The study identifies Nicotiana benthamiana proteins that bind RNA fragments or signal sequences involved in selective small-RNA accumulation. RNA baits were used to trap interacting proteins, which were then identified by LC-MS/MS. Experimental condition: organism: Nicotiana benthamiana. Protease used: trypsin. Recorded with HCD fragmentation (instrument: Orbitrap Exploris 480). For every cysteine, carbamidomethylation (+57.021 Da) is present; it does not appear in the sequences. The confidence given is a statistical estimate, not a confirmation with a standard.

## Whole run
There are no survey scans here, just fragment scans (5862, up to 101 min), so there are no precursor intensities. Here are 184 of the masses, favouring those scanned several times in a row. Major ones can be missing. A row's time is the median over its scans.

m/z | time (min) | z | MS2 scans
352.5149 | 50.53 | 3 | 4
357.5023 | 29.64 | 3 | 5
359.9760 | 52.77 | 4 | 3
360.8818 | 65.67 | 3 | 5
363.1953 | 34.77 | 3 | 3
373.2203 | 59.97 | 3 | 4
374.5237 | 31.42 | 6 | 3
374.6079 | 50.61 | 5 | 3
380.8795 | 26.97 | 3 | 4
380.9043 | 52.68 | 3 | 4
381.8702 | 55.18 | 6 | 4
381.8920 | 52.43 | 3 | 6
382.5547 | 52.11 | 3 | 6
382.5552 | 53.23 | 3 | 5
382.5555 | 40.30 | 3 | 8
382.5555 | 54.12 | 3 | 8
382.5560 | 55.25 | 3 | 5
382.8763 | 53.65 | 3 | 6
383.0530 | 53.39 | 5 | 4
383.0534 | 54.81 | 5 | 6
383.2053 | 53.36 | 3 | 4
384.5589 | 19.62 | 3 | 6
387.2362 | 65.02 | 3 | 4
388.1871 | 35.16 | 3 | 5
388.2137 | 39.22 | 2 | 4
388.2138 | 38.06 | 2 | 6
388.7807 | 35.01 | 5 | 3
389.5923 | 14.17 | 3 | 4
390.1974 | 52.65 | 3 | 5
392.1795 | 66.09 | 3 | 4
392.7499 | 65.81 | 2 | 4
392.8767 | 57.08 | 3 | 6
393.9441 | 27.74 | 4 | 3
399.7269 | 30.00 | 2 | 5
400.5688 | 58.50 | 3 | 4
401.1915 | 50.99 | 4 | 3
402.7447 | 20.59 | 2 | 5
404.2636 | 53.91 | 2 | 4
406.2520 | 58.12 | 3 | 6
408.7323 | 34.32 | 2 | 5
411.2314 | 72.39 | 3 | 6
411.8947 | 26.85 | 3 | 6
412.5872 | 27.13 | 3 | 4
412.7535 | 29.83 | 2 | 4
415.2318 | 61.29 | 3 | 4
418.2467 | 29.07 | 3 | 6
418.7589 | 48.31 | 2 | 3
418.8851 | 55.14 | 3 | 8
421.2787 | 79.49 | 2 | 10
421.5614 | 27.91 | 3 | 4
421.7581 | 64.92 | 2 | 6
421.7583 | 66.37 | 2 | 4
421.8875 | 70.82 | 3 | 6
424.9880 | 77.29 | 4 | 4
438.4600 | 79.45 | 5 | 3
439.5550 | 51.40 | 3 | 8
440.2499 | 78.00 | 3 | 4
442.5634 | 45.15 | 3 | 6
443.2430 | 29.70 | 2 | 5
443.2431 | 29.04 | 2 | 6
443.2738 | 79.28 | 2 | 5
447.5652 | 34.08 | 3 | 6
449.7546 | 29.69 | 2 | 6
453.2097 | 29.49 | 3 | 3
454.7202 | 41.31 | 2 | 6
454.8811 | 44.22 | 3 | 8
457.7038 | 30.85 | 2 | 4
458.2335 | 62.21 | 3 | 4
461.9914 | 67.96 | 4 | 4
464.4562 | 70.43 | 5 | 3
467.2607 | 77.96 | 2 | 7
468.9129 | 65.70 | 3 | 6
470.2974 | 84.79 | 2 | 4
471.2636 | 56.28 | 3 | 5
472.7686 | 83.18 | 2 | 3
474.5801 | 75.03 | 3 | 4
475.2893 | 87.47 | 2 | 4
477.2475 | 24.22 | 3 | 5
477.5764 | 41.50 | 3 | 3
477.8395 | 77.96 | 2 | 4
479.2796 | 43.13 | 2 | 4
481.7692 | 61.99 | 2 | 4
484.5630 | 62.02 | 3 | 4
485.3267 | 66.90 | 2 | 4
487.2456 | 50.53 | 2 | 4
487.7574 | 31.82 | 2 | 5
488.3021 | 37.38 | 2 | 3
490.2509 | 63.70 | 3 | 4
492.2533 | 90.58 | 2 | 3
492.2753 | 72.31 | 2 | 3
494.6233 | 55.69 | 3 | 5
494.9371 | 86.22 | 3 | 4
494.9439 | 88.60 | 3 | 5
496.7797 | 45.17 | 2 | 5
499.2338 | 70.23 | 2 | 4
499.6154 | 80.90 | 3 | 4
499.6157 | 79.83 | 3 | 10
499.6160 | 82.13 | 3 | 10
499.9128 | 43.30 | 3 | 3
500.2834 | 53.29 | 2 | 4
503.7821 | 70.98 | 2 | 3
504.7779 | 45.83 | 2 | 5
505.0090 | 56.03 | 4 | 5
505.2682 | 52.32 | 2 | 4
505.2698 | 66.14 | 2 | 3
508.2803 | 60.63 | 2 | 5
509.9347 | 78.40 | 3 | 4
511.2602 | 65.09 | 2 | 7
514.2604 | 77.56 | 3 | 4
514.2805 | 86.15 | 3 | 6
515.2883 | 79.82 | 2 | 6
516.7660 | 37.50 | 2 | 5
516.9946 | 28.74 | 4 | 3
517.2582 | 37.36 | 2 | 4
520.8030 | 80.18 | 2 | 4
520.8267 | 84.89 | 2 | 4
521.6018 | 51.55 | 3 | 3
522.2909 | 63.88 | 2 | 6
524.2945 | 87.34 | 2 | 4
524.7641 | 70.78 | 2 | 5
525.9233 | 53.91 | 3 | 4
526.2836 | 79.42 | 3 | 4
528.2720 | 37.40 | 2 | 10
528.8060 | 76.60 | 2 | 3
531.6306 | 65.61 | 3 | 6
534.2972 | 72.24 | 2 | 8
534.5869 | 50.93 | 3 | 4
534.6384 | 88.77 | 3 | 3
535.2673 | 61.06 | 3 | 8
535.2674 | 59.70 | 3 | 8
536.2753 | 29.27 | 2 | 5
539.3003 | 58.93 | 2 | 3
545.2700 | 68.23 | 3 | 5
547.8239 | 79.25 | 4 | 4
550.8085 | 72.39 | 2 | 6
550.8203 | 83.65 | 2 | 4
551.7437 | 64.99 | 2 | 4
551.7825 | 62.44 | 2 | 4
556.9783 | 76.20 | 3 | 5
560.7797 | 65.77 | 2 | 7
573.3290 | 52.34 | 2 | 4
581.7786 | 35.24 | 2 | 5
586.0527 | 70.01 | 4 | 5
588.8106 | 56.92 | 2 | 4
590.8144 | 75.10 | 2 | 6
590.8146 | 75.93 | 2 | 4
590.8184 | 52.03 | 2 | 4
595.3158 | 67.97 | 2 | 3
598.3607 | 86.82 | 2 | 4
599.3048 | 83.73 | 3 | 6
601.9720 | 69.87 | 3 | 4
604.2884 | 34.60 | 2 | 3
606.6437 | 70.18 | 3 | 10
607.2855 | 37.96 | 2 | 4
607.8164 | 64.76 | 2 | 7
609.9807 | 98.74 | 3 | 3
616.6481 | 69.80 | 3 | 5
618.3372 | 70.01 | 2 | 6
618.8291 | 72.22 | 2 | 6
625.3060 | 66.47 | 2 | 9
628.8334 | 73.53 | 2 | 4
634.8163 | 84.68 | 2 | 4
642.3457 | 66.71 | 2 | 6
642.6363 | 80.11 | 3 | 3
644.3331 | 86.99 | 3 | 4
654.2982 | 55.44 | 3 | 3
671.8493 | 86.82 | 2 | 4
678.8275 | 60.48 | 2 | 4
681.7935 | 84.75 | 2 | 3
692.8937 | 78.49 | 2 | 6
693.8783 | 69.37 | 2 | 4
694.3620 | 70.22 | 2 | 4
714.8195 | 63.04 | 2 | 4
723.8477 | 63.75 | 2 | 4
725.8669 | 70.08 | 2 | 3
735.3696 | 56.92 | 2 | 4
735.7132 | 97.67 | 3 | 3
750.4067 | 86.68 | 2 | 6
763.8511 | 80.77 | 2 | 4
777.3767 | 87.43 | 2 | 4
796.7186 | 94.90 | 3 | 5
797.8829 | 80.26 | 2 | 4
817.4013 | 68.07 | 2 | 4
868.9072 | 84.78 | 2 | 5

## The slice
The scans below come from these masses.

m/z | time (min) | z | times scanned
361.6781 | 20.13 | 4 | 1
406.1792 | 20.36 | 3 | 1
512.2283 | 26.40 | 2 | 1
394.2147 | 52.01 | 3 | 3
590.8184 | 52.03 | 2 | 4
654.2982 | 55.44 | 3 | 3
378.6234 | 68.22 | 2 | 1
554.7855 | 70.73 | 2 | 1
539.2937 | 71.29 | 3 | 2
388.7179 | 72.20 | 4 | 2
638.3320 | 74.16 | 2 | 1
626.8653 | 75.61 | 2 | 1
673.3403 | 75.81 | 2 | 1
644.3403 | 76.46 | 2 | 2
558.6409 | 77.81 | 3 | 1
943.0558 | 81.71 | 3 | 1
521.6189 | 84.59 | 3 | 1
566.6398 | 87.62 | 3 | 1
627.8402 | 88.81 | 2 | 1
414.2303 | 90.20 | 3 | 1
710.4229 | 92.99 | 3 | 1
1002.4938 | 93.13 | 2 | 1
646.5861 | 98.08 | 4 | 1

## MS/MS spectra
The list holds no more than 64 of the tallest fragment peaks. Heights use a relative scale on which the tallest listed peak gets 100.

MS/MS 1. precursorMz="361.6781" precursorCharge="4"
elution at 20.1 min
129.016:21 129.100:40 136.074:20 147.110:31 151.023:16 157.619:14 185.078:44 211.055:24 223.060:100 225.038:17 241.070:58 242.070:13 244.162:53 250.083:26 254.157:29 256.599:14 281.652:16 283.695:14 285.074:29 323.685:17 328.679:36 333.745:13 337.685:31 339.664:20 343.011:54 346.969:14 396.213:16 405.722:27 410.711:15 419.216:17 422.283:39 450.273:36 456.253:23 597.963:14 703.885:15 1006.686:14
Assigned peaks: no assignments
Putative peptide: no peptide assigned

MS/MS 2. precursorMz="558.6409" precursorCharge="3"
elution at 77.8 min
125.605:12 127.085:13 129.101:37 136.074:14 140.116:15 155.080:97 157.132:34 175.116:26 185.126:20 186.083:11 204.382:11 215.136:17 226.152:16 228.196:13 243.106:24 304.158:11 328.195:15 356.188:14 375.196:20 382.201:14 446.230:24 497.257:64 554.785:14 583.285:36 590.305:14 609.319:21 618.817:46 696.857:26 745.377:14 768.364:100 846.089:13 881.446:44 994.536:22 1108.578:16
Assigned peaks:
m/z 175.116: y1 +R
m/z 304.158: y2 +E
m/z 375.196: y3 +A
m/z 446.230: y4 +A
m/z 583.285: y5 +H
m/z 768.364: y7 +GQ
m/z 881.446: y8 +L
m/z 994.536: y9 +L
m/z 1108.578: y10 +N
m/z 554.785: y10 2+
m/z 590.305: y11 2+ +A
m/z 618.817: y12 2+ +G
m/z 696.857: y14 2+ +GV
m/z 745.377: y15 2+ +P
m/z 497.257: y15 3+
m/z 185.126: b2 +IA
m/z 157.132: a2
m/z 127.085: int. PG-CO
m/z 155.080: int. PG
m/z 186.083: int. AN
m/z 243.106: int. GAN
m/z 356.188: int. GANL
m/z 382.201: int. PGVGA
Putative peptide: IAPGVGANLLGQHAAER - almost certain

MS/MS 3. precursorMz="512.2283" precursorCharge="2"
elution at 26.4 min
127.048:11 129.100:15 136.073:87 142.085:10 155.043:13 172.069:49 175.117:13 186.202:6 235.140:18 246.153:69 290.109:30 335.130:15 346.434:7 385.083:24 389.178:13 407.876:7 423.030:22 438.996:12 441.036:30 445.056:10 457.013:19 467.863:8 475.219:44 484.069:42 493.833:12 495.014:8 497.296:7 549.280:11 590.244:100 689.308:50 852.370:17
Assigned peaks:
m/z 175.117: y1 +R
m/z 246.153: y2 +A
m/z 475.219: y5 +GGD
m/z 590.244: y6 +D
m/z 689.308: y7 +V
m/z 852.370: y8 +Y
m/z 172.069: b2 +GN
m/z 335.130: b3 +Y
m/z 155.043: b2-NH3
m/z 136.073: imm(Y)
Putative peptide: GNYVDGGDAR - almost certain

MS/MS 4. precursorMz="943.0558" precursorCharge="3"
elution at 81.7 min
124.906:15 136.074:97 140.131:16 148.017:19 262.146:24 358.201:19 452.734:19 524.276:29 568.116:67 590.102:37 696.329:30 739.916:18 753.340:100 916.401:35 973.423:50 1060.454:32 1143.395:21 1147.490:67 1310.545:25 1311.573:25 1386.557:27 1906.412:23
Assigned peaks:
m/z 262.146: y2 +SR
m/z 524.276: y4 +YV
m/z 696.329: y6 +GD
m/z 753.340: y7 +G
m/z 916.401: y8 +Y
m/z 973.423: y9 +G
m/z 1060.454: y10 +S
m/z 1147.490: y11 +S
m/z 1310.545: y12 +Y
m/z 1386.557: b16
m/z 136.074: imm(Y)
Putative peptide: QGGYGGGSYGGSDVSGMYSSGYGGDYVSR - highly likely

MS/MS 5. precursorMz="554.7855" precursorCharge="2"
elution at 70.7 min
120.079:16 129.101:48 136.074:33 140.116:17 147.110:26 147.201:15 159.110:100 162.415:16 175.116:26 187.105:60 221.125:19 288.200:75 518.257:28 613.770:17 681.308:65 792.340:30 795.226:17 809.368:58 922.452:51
Assigned peaks:
m/z 175.116: y1 +R
m/z 288.200: y2 +I
m/z 518.257: y4 +DD
m/z 681.308: y5 +Y
m/z 809.368: y6 +Q
m/z 922.452: y7 +I
m/z 187.105: b2 +SV
m/z 792.340: y6-NH3
m/z 159.110: a2
m/z 136.074: imm(Y)
Putative peptide: SVIQYDDIR - almost certain

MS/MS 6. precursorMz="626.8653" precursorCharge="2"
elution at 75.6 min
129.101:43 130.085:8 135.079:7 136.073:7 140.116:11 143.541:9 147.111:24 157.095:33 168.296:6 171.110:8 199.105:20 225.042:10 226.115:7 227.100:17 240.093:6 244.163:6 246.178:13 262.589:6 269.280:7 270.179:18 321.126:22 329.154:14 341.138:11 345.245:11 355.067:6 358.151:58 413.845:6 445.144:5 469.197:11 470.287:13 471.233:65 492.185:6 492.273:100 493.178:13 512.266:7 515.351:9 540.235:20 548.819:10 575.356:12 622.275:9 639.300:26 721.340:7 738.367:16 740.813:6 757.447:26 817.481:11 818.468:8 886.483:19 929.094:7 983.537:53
Assigned peaks:
m/z 147.111: y1 +K
m/z 246.178: y2 +V
m/z 345.245: y3 +V
m/z 515.351: y5 +AV
m/z 757.447: y7 +NQ
m/z 886.483: y8 +E
m/z 983.537: y9 +P
m/z 492.273: y9 2+
m/z 548.819: y10 2+ +L
m/z 157.095: b2 +GV
m/z 270.179: b3 +L
m/z 738.367: b7
m/z 130.085: y1-NH3
m/z 721.340: b7-NH3
m/z 129.101: a2
m/z 171.110: int. AV
m/z 199.105: int. PE-CO
m/z 227.100: int. PE
m/z 341.138: int. PEN
m/z 469.197: int. PENQ
m/z 540.235: int. PENQA
m/z 639.300: int. PENQAV
Putative peptide: GVLPENQAVVVK - almost certain

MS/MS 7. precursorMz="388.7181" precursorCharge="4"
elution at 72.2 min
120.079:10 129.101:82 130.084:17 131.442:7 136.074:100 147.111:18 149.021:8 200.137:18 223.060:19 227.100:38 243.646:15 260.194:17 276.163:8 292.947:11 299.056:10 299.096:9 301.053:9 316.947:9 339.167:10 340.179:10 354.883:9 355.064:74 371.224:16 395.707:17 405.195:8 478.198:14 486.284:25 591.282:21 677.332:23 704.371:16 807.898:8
Assigned peaks:
m/z 147.111: y1 +K
m/z 260.194: y2 +I
m/z 486.284: y4 +PE
m/z 243.646: y4 2+
m/z 200.137: b2 +AK
m/z 677.332: b7
m/z 339.167: b7 2+
m/z 395.707: b8 2+ +L
m/z 129.101: y1-H2O
m/z 130.084: y1-NH3
m/z 371.224: y3-H2O
m/z 227.100: int. PE
m/z 340.179: int. PEI
m/z 478.198: int. PGADH
m/z 591.282: int. PGADHL
m/z 136.074: imm(Y)
Putative peptide: AKPGADHLLYPEIK - highly likely

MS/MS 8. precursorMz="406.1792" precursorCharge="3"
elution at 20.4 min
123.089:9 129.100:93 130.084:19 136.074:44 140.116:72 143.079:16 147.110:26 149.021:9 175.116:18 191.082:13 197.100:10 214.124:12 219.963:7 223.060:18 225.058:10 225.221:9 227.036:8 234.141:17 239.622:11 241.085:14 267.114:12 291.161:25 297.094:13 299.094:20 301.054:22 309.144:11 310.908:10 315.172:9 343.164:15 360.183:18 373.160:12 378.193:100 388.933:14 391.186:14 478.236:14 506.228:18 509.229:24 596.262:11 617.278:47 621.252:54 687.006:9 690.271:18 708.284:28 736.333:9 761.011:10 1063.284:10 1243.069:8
Assigned peaks:
m/z 147.110: y1 +K
m/z 234.141: y2 +S
m/z 291.161: y3 +G
m/z 378.193: y4 +S
m/z 509.229: y5 +M
m/z 596.262: y6 +S
m/z 214.124: b2 +GR
m/z 343.164: b3 +E
m/z 506.228: b4 +Y
m/z 621.252: b5 +D
m/z 708.284: b6 +S
m/z 129.100: y1-H2O
m/z 130.084: y1-NH3
m/z 360.183: y4-H2O
m/z 197.100: b2-NH3
m/z 690.271: b6-H2O
m/z 315.172: a3
m/z 478.236: a4
m/z 136.074: imm(Y)
Putative peptide: GREYDSMSGSK - almost certain

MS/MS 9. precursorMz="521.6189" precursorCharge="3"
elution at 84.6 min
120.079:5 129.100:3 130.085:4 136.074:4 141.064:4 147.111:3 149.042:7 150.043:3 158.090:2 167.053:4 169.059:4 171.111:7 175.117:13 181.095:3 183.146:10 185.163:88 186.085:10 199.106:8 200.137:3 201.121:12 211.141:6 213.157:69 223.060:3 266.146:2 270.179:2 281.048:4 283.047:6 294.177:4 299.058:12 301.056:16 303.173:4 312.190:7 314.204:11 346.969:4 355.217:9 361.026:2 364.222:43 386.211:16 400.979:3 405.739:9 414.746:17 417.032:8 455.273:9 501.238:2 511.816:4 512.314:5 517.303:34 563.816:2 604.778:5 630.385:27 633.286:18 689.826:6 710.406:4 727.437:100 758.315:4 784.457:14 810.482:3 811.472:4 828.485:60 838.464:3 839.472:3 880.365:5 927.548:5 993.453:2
Assigned peaks: no assignments
Putative peptide: no reliable match

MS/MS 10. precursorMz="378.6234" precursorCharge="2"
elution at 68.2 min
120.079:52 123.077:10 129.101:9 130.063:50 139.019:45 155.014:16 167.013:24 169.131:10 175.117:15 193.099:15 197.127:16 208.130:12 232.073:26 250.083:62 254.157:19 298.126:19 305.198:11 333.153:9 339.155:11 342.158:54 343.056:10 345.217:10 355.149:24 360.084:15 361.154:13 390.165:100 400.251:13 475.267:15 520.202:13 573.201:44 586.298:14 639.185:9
Assigned peaks: no assignments
Putative peptide: unidentified

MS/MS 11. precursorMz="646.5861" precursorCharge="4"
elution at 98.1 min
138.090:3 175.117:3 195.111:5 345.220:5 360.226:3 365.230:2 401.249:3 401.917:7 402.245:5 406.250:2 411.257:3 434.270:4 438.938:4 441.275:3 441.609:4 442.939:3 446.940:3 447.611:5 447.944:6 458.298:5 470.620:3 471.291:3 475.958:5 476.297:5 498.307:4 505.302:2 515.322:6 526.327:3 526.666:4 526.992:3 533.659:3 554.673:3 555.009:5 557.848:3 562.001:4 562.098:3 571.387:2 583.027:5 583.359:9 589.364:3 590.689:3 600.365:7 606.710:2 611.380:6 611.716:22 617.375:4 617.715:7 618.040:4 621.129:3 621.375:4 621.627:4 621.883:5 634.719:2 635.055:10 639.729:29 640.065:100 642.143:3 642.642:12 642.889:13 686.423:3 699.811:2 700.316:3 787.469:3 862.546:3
Assigned peaks:
m/z 175.117: y1 +R
m/z 345.220: y3 +LG
m/z 458.298: y4 +I
m/z 571.387: y5 +L
m/z 686.423: y6 +D
m/z 787.469: y7 +T
m/z 699.811: b12 2+
m/z 441.275: y4-NH3
m/z 700.316: b12 2+ isotope
Putative peptide: AADHVNTDKPWYIVDATDLILGR - about even

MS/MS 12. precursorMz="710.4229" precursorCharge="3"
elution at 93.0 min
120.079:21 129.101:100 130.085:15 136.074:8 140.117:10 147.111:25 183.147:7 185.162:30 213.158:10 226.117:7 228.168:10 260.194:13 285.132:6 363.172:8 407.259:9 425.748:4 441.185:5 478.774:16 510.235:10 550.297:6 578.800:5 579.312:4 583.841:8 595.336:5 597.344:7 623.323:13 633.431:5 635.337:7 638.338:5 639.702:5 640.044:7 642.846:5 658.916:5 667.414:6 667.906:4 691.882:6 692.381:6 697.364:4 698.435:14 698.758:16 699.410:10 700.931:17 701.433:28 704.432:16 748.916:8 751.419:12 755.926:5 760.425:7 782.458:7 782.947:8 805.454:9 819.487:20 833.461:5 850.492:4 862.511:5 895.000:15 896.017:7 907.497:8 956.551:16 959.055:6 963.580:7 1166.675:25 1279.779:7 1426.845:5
Assigned peaks:
m/z 147.111: y1 +K
m/z 260.194: y2 +L
m/z 407.259: y3 +F
m/z 633.431: y5 +LL
m/z 819.487: y7 +GE
m/z 956.551: y8 +H
m/z 478.774: y8 2+
m/z 1166.675: y10 +PI
m/z 583.841: y10 2+
m/z 1279.779: y11 +L
m/z 1426.845: y12 +F
m/z 782.458: y13 2+ +H
m/z 895.000: y15 2+ +PQ
m/z 959.055: y16 2+ +K
m/z 639.702: y16 3+
m/z 213.158: b2 +IV
m/z 850.492: b7
m/z 425.748: b7 2+
m/z 963.580: b8 +L
m/z 748.916: b13 2+
m/z 805.454: b14 2+ +L
m/z 129.101: y1-H2O
m/z 130.085: y1-NH3
m/z 833.461: b7-NH3
m/z 185.162: a2
m/z 704.432: parent-H2O 3+
m/z 226.117: int. PQ
m/z 228.168: int. VK
m/z 285.132: int. HF
m/z 363.172: int. PQH
m/z 623.323: int. PQHFL
m/z 120.079: imm(F)
Putative peptide: IVKPQHFLPIHGELLFLK - almost certain

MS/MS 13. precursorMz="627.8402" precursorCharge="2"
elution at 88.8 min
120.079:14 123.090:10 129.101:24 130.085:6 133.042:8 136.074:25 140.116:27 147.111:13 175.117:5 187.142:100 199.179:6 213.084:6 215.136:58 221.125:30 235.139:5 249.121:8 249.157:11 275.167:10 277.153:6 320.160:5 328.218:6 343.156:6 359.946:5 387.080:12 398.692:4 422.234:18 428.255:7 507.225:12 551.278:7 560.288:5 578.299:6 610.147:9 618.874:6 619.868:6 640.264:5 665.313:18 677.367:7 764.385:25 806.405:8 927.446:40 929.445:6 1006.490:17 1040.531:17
Assigned peaks:
m/z 147.111: y1 +K
m/z 275.167: y3 +GA
m/z 422.234: y4 +F
m/z 551.278: y5 +E
m/z 665.313: y6 +N
m/z 764.385: y7 +V
m/z 927.446: y8 +Y
m/z 1040.531: y9 +I
m/z 215.136: b2 +TL
m/z 328.218: b3 +I
m/z 129.101: y1-H2O
m/z 130.085: y1-NH3
m/z 187.142: a2
m/z 249.157: int. IY-CO
m/z 277.153: int. IY
m/z 343.156: int. VNE
m/z 120.079: imm(F)
m/z 136.074: imm(Y)
Putative peptide: TLIYVNEFGAK - almost certain

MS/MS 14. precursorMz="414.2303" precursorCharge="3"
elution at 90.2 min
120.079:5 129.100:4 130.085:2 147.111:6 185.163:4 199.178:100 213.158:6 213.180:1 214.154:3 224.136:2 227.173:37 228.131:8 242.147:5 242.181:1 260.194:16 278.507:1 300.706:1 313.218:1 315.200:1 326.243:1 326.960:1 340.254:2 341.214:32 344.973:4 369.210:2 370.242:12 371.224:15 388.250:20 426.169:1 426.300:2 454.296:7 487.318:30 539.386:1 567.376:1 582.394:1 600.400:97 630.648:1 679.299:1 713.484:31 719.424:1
Assigned peaks: no assignments
Putative peptide: no peptide assigned

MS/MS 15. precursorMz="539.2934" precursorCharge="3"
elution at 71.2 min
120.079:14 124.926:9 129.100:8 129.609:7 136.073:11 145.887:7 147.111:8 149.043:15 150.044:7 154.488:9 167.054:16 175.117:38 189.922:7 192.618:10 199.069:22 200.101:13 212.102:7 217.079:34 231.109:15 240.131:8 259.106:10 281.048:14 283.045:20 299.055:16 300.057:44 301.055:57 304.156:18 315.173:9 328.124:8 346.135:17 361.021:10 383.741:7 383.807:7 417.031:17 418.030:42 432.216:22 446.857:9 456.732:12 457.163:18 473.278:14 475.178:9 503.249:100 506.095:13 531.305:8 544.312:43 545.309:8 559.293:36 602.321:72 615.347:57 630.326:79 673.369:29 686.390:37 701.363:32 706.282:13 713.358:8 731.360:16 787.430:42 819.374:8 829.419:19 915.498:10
Assigned peaks:
m/z 175.117: y1 +R
m/z 473.278: y4 +NAI
m/z 544.312: y5 +A
m/z 615.347: y6 +A
m/z 686.390: y7 +A
m/z 787.430: y8 +T
m/z 915.498: y9 +Q
m/z 315.173: b3 +RGT
m/z 559.293: b5 +PF
m/z 630.326: b6 +A
m/z 701.363: b7 +A
m/z 829.419: b8 +Q
m/z 456.732: b9-H2O 2+
m/z 673.369: a7
m/z 120.079: imm(F)
Putative peptide: RGTPFAAQTAAANAIR - almost certain

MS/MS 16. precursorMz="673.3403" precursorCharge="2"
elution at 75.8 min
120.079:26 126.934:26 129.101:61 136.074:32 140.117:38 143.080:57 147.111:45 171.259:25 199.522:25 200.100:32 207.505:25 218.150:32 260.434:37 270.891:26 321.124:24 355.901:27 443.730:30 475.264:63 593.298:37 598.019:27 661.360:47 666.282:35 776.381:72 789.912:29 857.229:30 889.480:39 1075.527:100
Assigned peaks:
m/z 147.111: y1 +K
m/z 218.150: y2 +A
m/z 475.264: y4 +AW
m/z 661.360: y6 +SV
m/z 776.381: y7 +D
m/z 889.480: y8 +I
m/z 1075.527: y10 +GE
m/z 143.080: b2 +AA
m/z 129.101: y1-H2O
m/z 593.298: y11-H2O 2+
m/z 200.100: int. AQ
Putative peptide: AAQGEIDSVAWAK - almost certain

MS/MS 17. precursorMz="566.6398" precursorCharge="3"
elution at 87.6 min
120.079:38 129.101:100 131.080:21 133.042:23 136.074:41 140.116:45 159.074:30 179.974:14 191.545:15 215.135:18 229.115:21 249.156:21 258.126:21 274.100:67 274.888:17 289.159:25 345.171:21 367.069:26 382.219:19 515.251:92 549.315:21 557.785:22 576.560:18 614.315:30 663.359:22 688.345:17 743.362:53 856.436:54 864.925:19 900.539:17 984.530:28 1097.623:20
Assigned peaks:
m/z 289.159: y2 +NR
m/z 515.251: y4 +PE
m/z 258.126: y4 2+
m/z 614.315: y5 +V
m/z 743.362: y6 +E
m/z 856.436: y7 +L
m/z 984.530: y8 +K
m/z 1097.623: y9 +I
m/z 549.315: y9 2+
m/z 663.359: y11 2+ +VE
m/z 159.074: b2 +TG
m/z 274.100: b3 +D
m/z 131.080: a2
m/z 229.115: int. VE
Putative peptide: TGDVVEIKLEVPENR - almost certain

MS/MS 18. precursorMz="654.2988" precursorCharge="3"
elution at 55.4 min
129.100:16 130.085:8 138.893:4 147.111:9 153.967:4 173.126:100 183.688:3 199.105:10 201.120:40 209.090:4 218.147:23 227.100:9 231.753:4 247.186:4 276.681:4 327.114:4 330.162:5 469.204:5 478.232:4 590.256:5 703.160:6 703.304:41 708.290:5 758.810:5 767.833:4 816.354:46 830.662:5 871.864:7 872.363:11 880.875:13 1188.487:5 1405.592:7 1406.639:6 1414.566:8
Assigned peaks:
m/z 147.111: y1 +K
m/z 218.147: y2 +A
m/z 478.232: y4 +ME
m/z 590.256: y10 2+
m/z 1405.592: y12 +PE
m/z 703.304: y12 2+
m/z 767.833: y13 2+ +E
m/z 816.354: y14 2+ +P
m/z 880.875: y15 2+ +E
m/z 201.120: b2 +TV
m/z 330.162: b3 +E
m/z 872.363: b15 2+
m/z 129.100: y1-H2O
m/z 130.085: y1-NH3
m/z 871.864: y15-H2O 2+
m/z 173.126: a2
m/z 199.105: int. EP-CO
m/z 209.090: int. EP-H2O
m/z 227.100: int. EP
Putative peptide: TVEPEPEDRAETEMEAK - highly likely

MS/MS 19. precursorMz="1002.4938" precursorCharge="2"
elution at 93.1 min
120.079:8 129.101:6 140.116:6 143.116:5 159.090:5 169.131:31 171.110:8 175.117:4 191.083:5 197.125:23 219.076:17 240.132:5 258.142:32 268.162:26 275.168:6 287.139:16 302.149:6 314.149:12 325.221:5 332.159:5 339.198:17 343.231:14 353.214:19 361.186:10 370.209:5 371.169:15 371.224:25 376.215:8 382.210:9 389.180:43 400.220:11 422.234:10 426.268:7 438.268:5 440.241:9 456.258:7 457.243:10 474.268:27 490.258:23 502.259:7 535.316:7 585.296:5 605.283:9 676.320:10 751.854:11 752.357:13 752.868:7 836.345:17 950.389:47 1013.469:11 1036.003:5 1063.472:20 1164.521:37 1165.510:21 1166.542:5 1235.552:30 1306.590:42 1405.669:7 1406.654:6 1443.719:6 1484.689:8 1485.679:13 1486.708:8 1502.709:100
Assigned peaks:
m/z 275.168: y3 +GAK
m/z 376.215: y4 +T
m/z 490.258: y5 +N
m/z 605.283: y6 +D
m/z 676.320: y7 +A
m/z 836.345: y8 +C
m/z 950.389: y9 +N
m/z 1063.472: y10 +I
m/z 1164.521: y11 +T
m/z 1235.552: y12 +A
m/z 1306.590: y13 +A
m/z 1405.669: y14 +V
m/z 1502.709: y15 +P
m/z 751.854: y15 2+
m/z 219.076: b2 +MS
m/z 332.159: b3 +L
m/z 389.180: b4 +G
m/z 502.259: b5 +L
m/z 129.101: y1-H2O
m/z 258.142: y3-NH3
m/z 1484.689: y15-H2O
m/z 1485.679: y15-NH3
m/z 314.149: b3-H2O
m/z 371.169: b4-H2O
m/z 191.083: a2
m/z 361.186: a4
m/z 474.268: a5
m/z 143.116: int. LG-CO
m/z 169.131: int. PV-CO
m/z 171.110: int. LG
m/z 197.125: int. PV
m/z 268.162: int. GLP
m/z 339.198: int. PVAA
m/z 371.224: int. SLGL
m/z 752.357: y15 2+ isotope
Putative peptide: MSLGLPVAATINCADNTGAK - almost certain

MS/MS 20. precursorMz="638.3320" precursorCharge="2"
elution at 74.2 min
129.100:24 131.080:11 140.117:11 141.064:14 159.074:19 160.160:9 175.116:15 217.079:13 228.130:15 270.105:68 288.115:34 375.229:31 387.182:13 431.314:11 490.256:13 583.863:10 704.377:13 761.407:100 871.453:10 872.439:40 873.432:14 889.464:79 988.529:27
Assigned peaks:
m/z 175.116: y1 +R
m/z 375.229: y3 +SL
m/z 490.256: y4 +D
m/z 761.407: y7 +GTL
m/z 889.464: y8 +Q
m/z 988.529: y9 +V
m/z 159.074: b2 +AS
m/z 288.115: b3 +E
m/z 387.182: b4 +V
m/z 871.453: y8-H2O
m/z 872.439: y8-NH3
m/z 141.064: b2-H2O
m/z 270.105: b3-H2O
m/z 131.080: a2
m/z 217.079: int. SE
m/z 228.130: int. VQ
Putative peptide: ASEVQGTLDSLR - almost certain

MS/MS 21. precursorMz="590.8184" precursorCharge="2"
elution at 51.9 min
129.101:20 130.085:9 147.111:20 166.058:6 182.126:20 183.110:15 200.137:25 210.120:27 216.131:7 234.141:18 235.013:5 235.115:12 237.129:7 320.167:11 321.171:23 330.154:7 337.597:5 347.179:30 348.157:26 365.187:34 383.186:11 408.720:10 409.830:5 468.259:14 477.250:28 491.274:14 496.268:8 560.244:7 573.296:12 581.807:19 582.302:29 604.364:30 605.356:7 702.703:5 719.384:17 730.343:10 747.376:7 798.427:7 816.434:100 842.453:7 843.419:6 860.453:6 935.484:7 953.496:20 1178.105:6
Assigned peaks:
m/z 147.111: y1 +K
m/z 234.141: y2 +S
m/z 321.171: y3 +S
m/z 491.274: y5 +GI
m/z 604.364: y6 +I
m/z 719.384: y7 +D
m/z 816.434: y8 +P
m/z 408.720: y8 2+
m/z 953.496: y9 +H
m/z 477.250: y9 2+
m/z 365.187: b3 +QVH
m/z 747.376: b7
m/z 860.453: b8 +I
m/z 129.101: y1-H2O
m/z 130.085: y1-NH3
m/z 216.131: y2-H2O
m/z 798.427: y8-H2O
m/z 935.484: y9-H2O
m/z 210.120: b2-H2O
m/z 347.179: b3-H2O
m/z 348.157: b3-NH3
m/z 560.244: b5-NH3
m/z 730.343: b7-NH3
m/z 842.453: b8-H2O
m/z 843.419: b8-NH3
m/z 200.137: a2
m/z 581.807: parent-H2O 2+
m/z 582.302: parent-NH3 2+
m/z 235.115: int. HP
m/z 383.186: int. PDIG
m/z 496.268: int. PDIGI
Putative peptide: QVHPDIGISSK - almost certain

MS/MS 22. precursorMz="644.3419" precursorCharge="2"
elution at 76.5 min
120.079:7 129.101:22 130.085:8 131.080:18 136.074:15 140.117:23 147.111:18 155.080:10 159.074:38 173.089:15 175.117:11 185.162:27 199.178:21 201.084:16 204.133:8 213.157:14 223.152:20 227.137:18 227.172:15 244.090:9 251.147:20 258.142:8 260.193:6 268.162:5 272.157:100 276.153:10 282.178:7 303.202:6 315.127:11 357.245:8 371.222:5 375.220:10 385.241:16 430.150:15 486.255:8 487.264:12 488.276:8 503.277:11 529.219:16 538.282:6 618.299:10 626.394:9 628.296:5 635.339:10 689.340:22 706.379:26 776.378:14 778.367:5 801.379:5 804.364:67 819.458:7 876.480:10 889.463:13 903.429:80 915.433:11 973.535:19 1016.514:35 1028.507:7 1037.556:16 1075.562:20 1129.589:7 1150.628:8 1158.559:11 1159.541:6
Assigned peaks:
m/z 147.111: y1 +K
m/z 276.153: y2 +E
m/z 375.220: y3 +V
m/z 503.277: y4 +Q
m/z 618.299: y5 +D
m/z 689.340: y6 +A
m/z 804.364: y7 +D
m/z 903.429: y8 +V
m/z 1016.514: y9 +L
m/z 1129.589: y10 +L
m/z 159.074: b2 +SA
m/z 272.157: b3 +L
m/z 385.241: b4 +L
m/z 129.101: y1-H2O
m/z 130.085: y1-NH3
m/z 258.142: y2-H2O
m/z 486.255: y4-NH3
m/z 131.080: a2
m/z 357.245: a4
m/z 185.162: int. LV-CO
m/z 199.178: int. LL-CO
m/z 213.157: int. LV
m/z 227.172: int. LL
m/z 244.090: int. DQ
m/z 315.127: int. ADQ
m/z 430.150: int. DADQ
Putative peptide: SALLVDADQVEK - almost certain

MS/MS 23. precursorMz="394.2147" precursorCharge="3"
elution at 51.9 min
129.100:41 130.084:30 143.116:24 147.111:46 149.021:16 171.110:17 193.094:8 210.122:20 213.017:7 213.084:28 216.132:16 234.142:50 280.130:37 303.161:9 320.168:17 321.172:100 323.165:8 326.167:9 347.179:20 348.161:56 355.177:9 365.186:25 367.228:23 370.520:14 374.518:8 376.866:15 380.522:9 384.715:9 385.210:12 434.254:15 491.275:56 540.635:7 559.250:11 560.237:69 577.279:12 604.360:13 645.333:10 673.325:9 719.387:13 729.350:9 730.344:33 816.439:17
The same neutral mass as scan 21, at another charge and at about the same time. Recurring here: scan 21's b3, y1, y2, y3, y5, y6, y7 and y8.
Assigned peaks:
m/z 147.111: y1 +K
m/z 234.142: y2 +S
m/z 321.172: y3 +S
m/z 434.254: y4 +I
m/z 491.275: y5 +G
m/z 604.360: y6 +I
m/z 719.387: y7 +D
m/z 816.439: y8 +P
m/z 365.186: b3 +QVH
m/z 129.100: y1-H2O
m/z 130.084: y1-NH3
m/z 216.132: y2-H2O
m/z 303.161: y3-H2O
m/z 210.122: b2-H2O
m/z 347.179: b3-H2O
m/z 348.161: b3-NH3
m/z 559.250: b5-H2O
m/z 560.237: b5-NH3
m/z 280.130: b5-H2O 2+
m/z 673.325: b6-NH3
m/z 729.350: b7-H2O
m/z 730.344: b7-NH3
m/z 143.116: int. IG-CO
m/z 171.110: int. IG
m/z 213.084: int. PD
m/z 326.167: int. PDI
Putative peptide: QVHPDIGISSK - almost certain

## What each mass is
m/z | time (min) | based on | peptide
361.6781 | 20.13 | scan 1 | not assigned
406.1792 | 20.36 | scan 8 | GREYDSMSGSK
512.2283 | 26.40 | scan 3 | GNYVDGGDAR
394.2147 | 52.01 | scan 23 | QVHPDIGISSK
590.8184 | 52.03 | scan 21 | QVHPDIGISSK
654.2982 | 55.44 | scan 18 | TVEPEPEDRAETEMEAK
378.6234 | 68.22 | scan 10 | not assigned
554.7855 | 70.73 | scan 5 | SVIQYDDIR
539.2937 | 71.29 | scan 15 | RGTPFAAQTAAANAIR
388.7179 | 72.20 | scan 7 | AKPGADHLLYPEIK
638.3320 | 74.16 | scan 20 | ASEVQGTLDSLR
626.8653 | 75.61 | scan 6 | GVLPENQAVVVK
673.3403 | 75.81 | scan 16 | AAQGEIDSVAWAK
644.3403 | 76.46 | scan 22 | SALLVDADQVEK
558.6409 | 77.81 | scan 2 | IAPGVGANLLGQHAAER
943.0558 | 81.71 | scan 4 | QGGYGGGSYGGSDVSGMYSSGYGGDYVSR
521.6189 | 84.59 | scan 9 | not assigned
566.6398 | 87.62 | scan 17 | TGDVVEIKLEVPENR
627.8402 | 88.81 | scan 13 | TLIYVNEFGAK
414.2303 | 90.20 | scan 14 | not assigned
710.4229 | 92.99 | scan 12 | IVKPQHFLPIHGELLFLK
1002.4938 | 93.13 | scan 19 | MSLGLPVAATINCADNTGAK
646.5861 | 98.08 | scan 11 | AADHVNTDKPWYIVDATDLILGR (uncertain)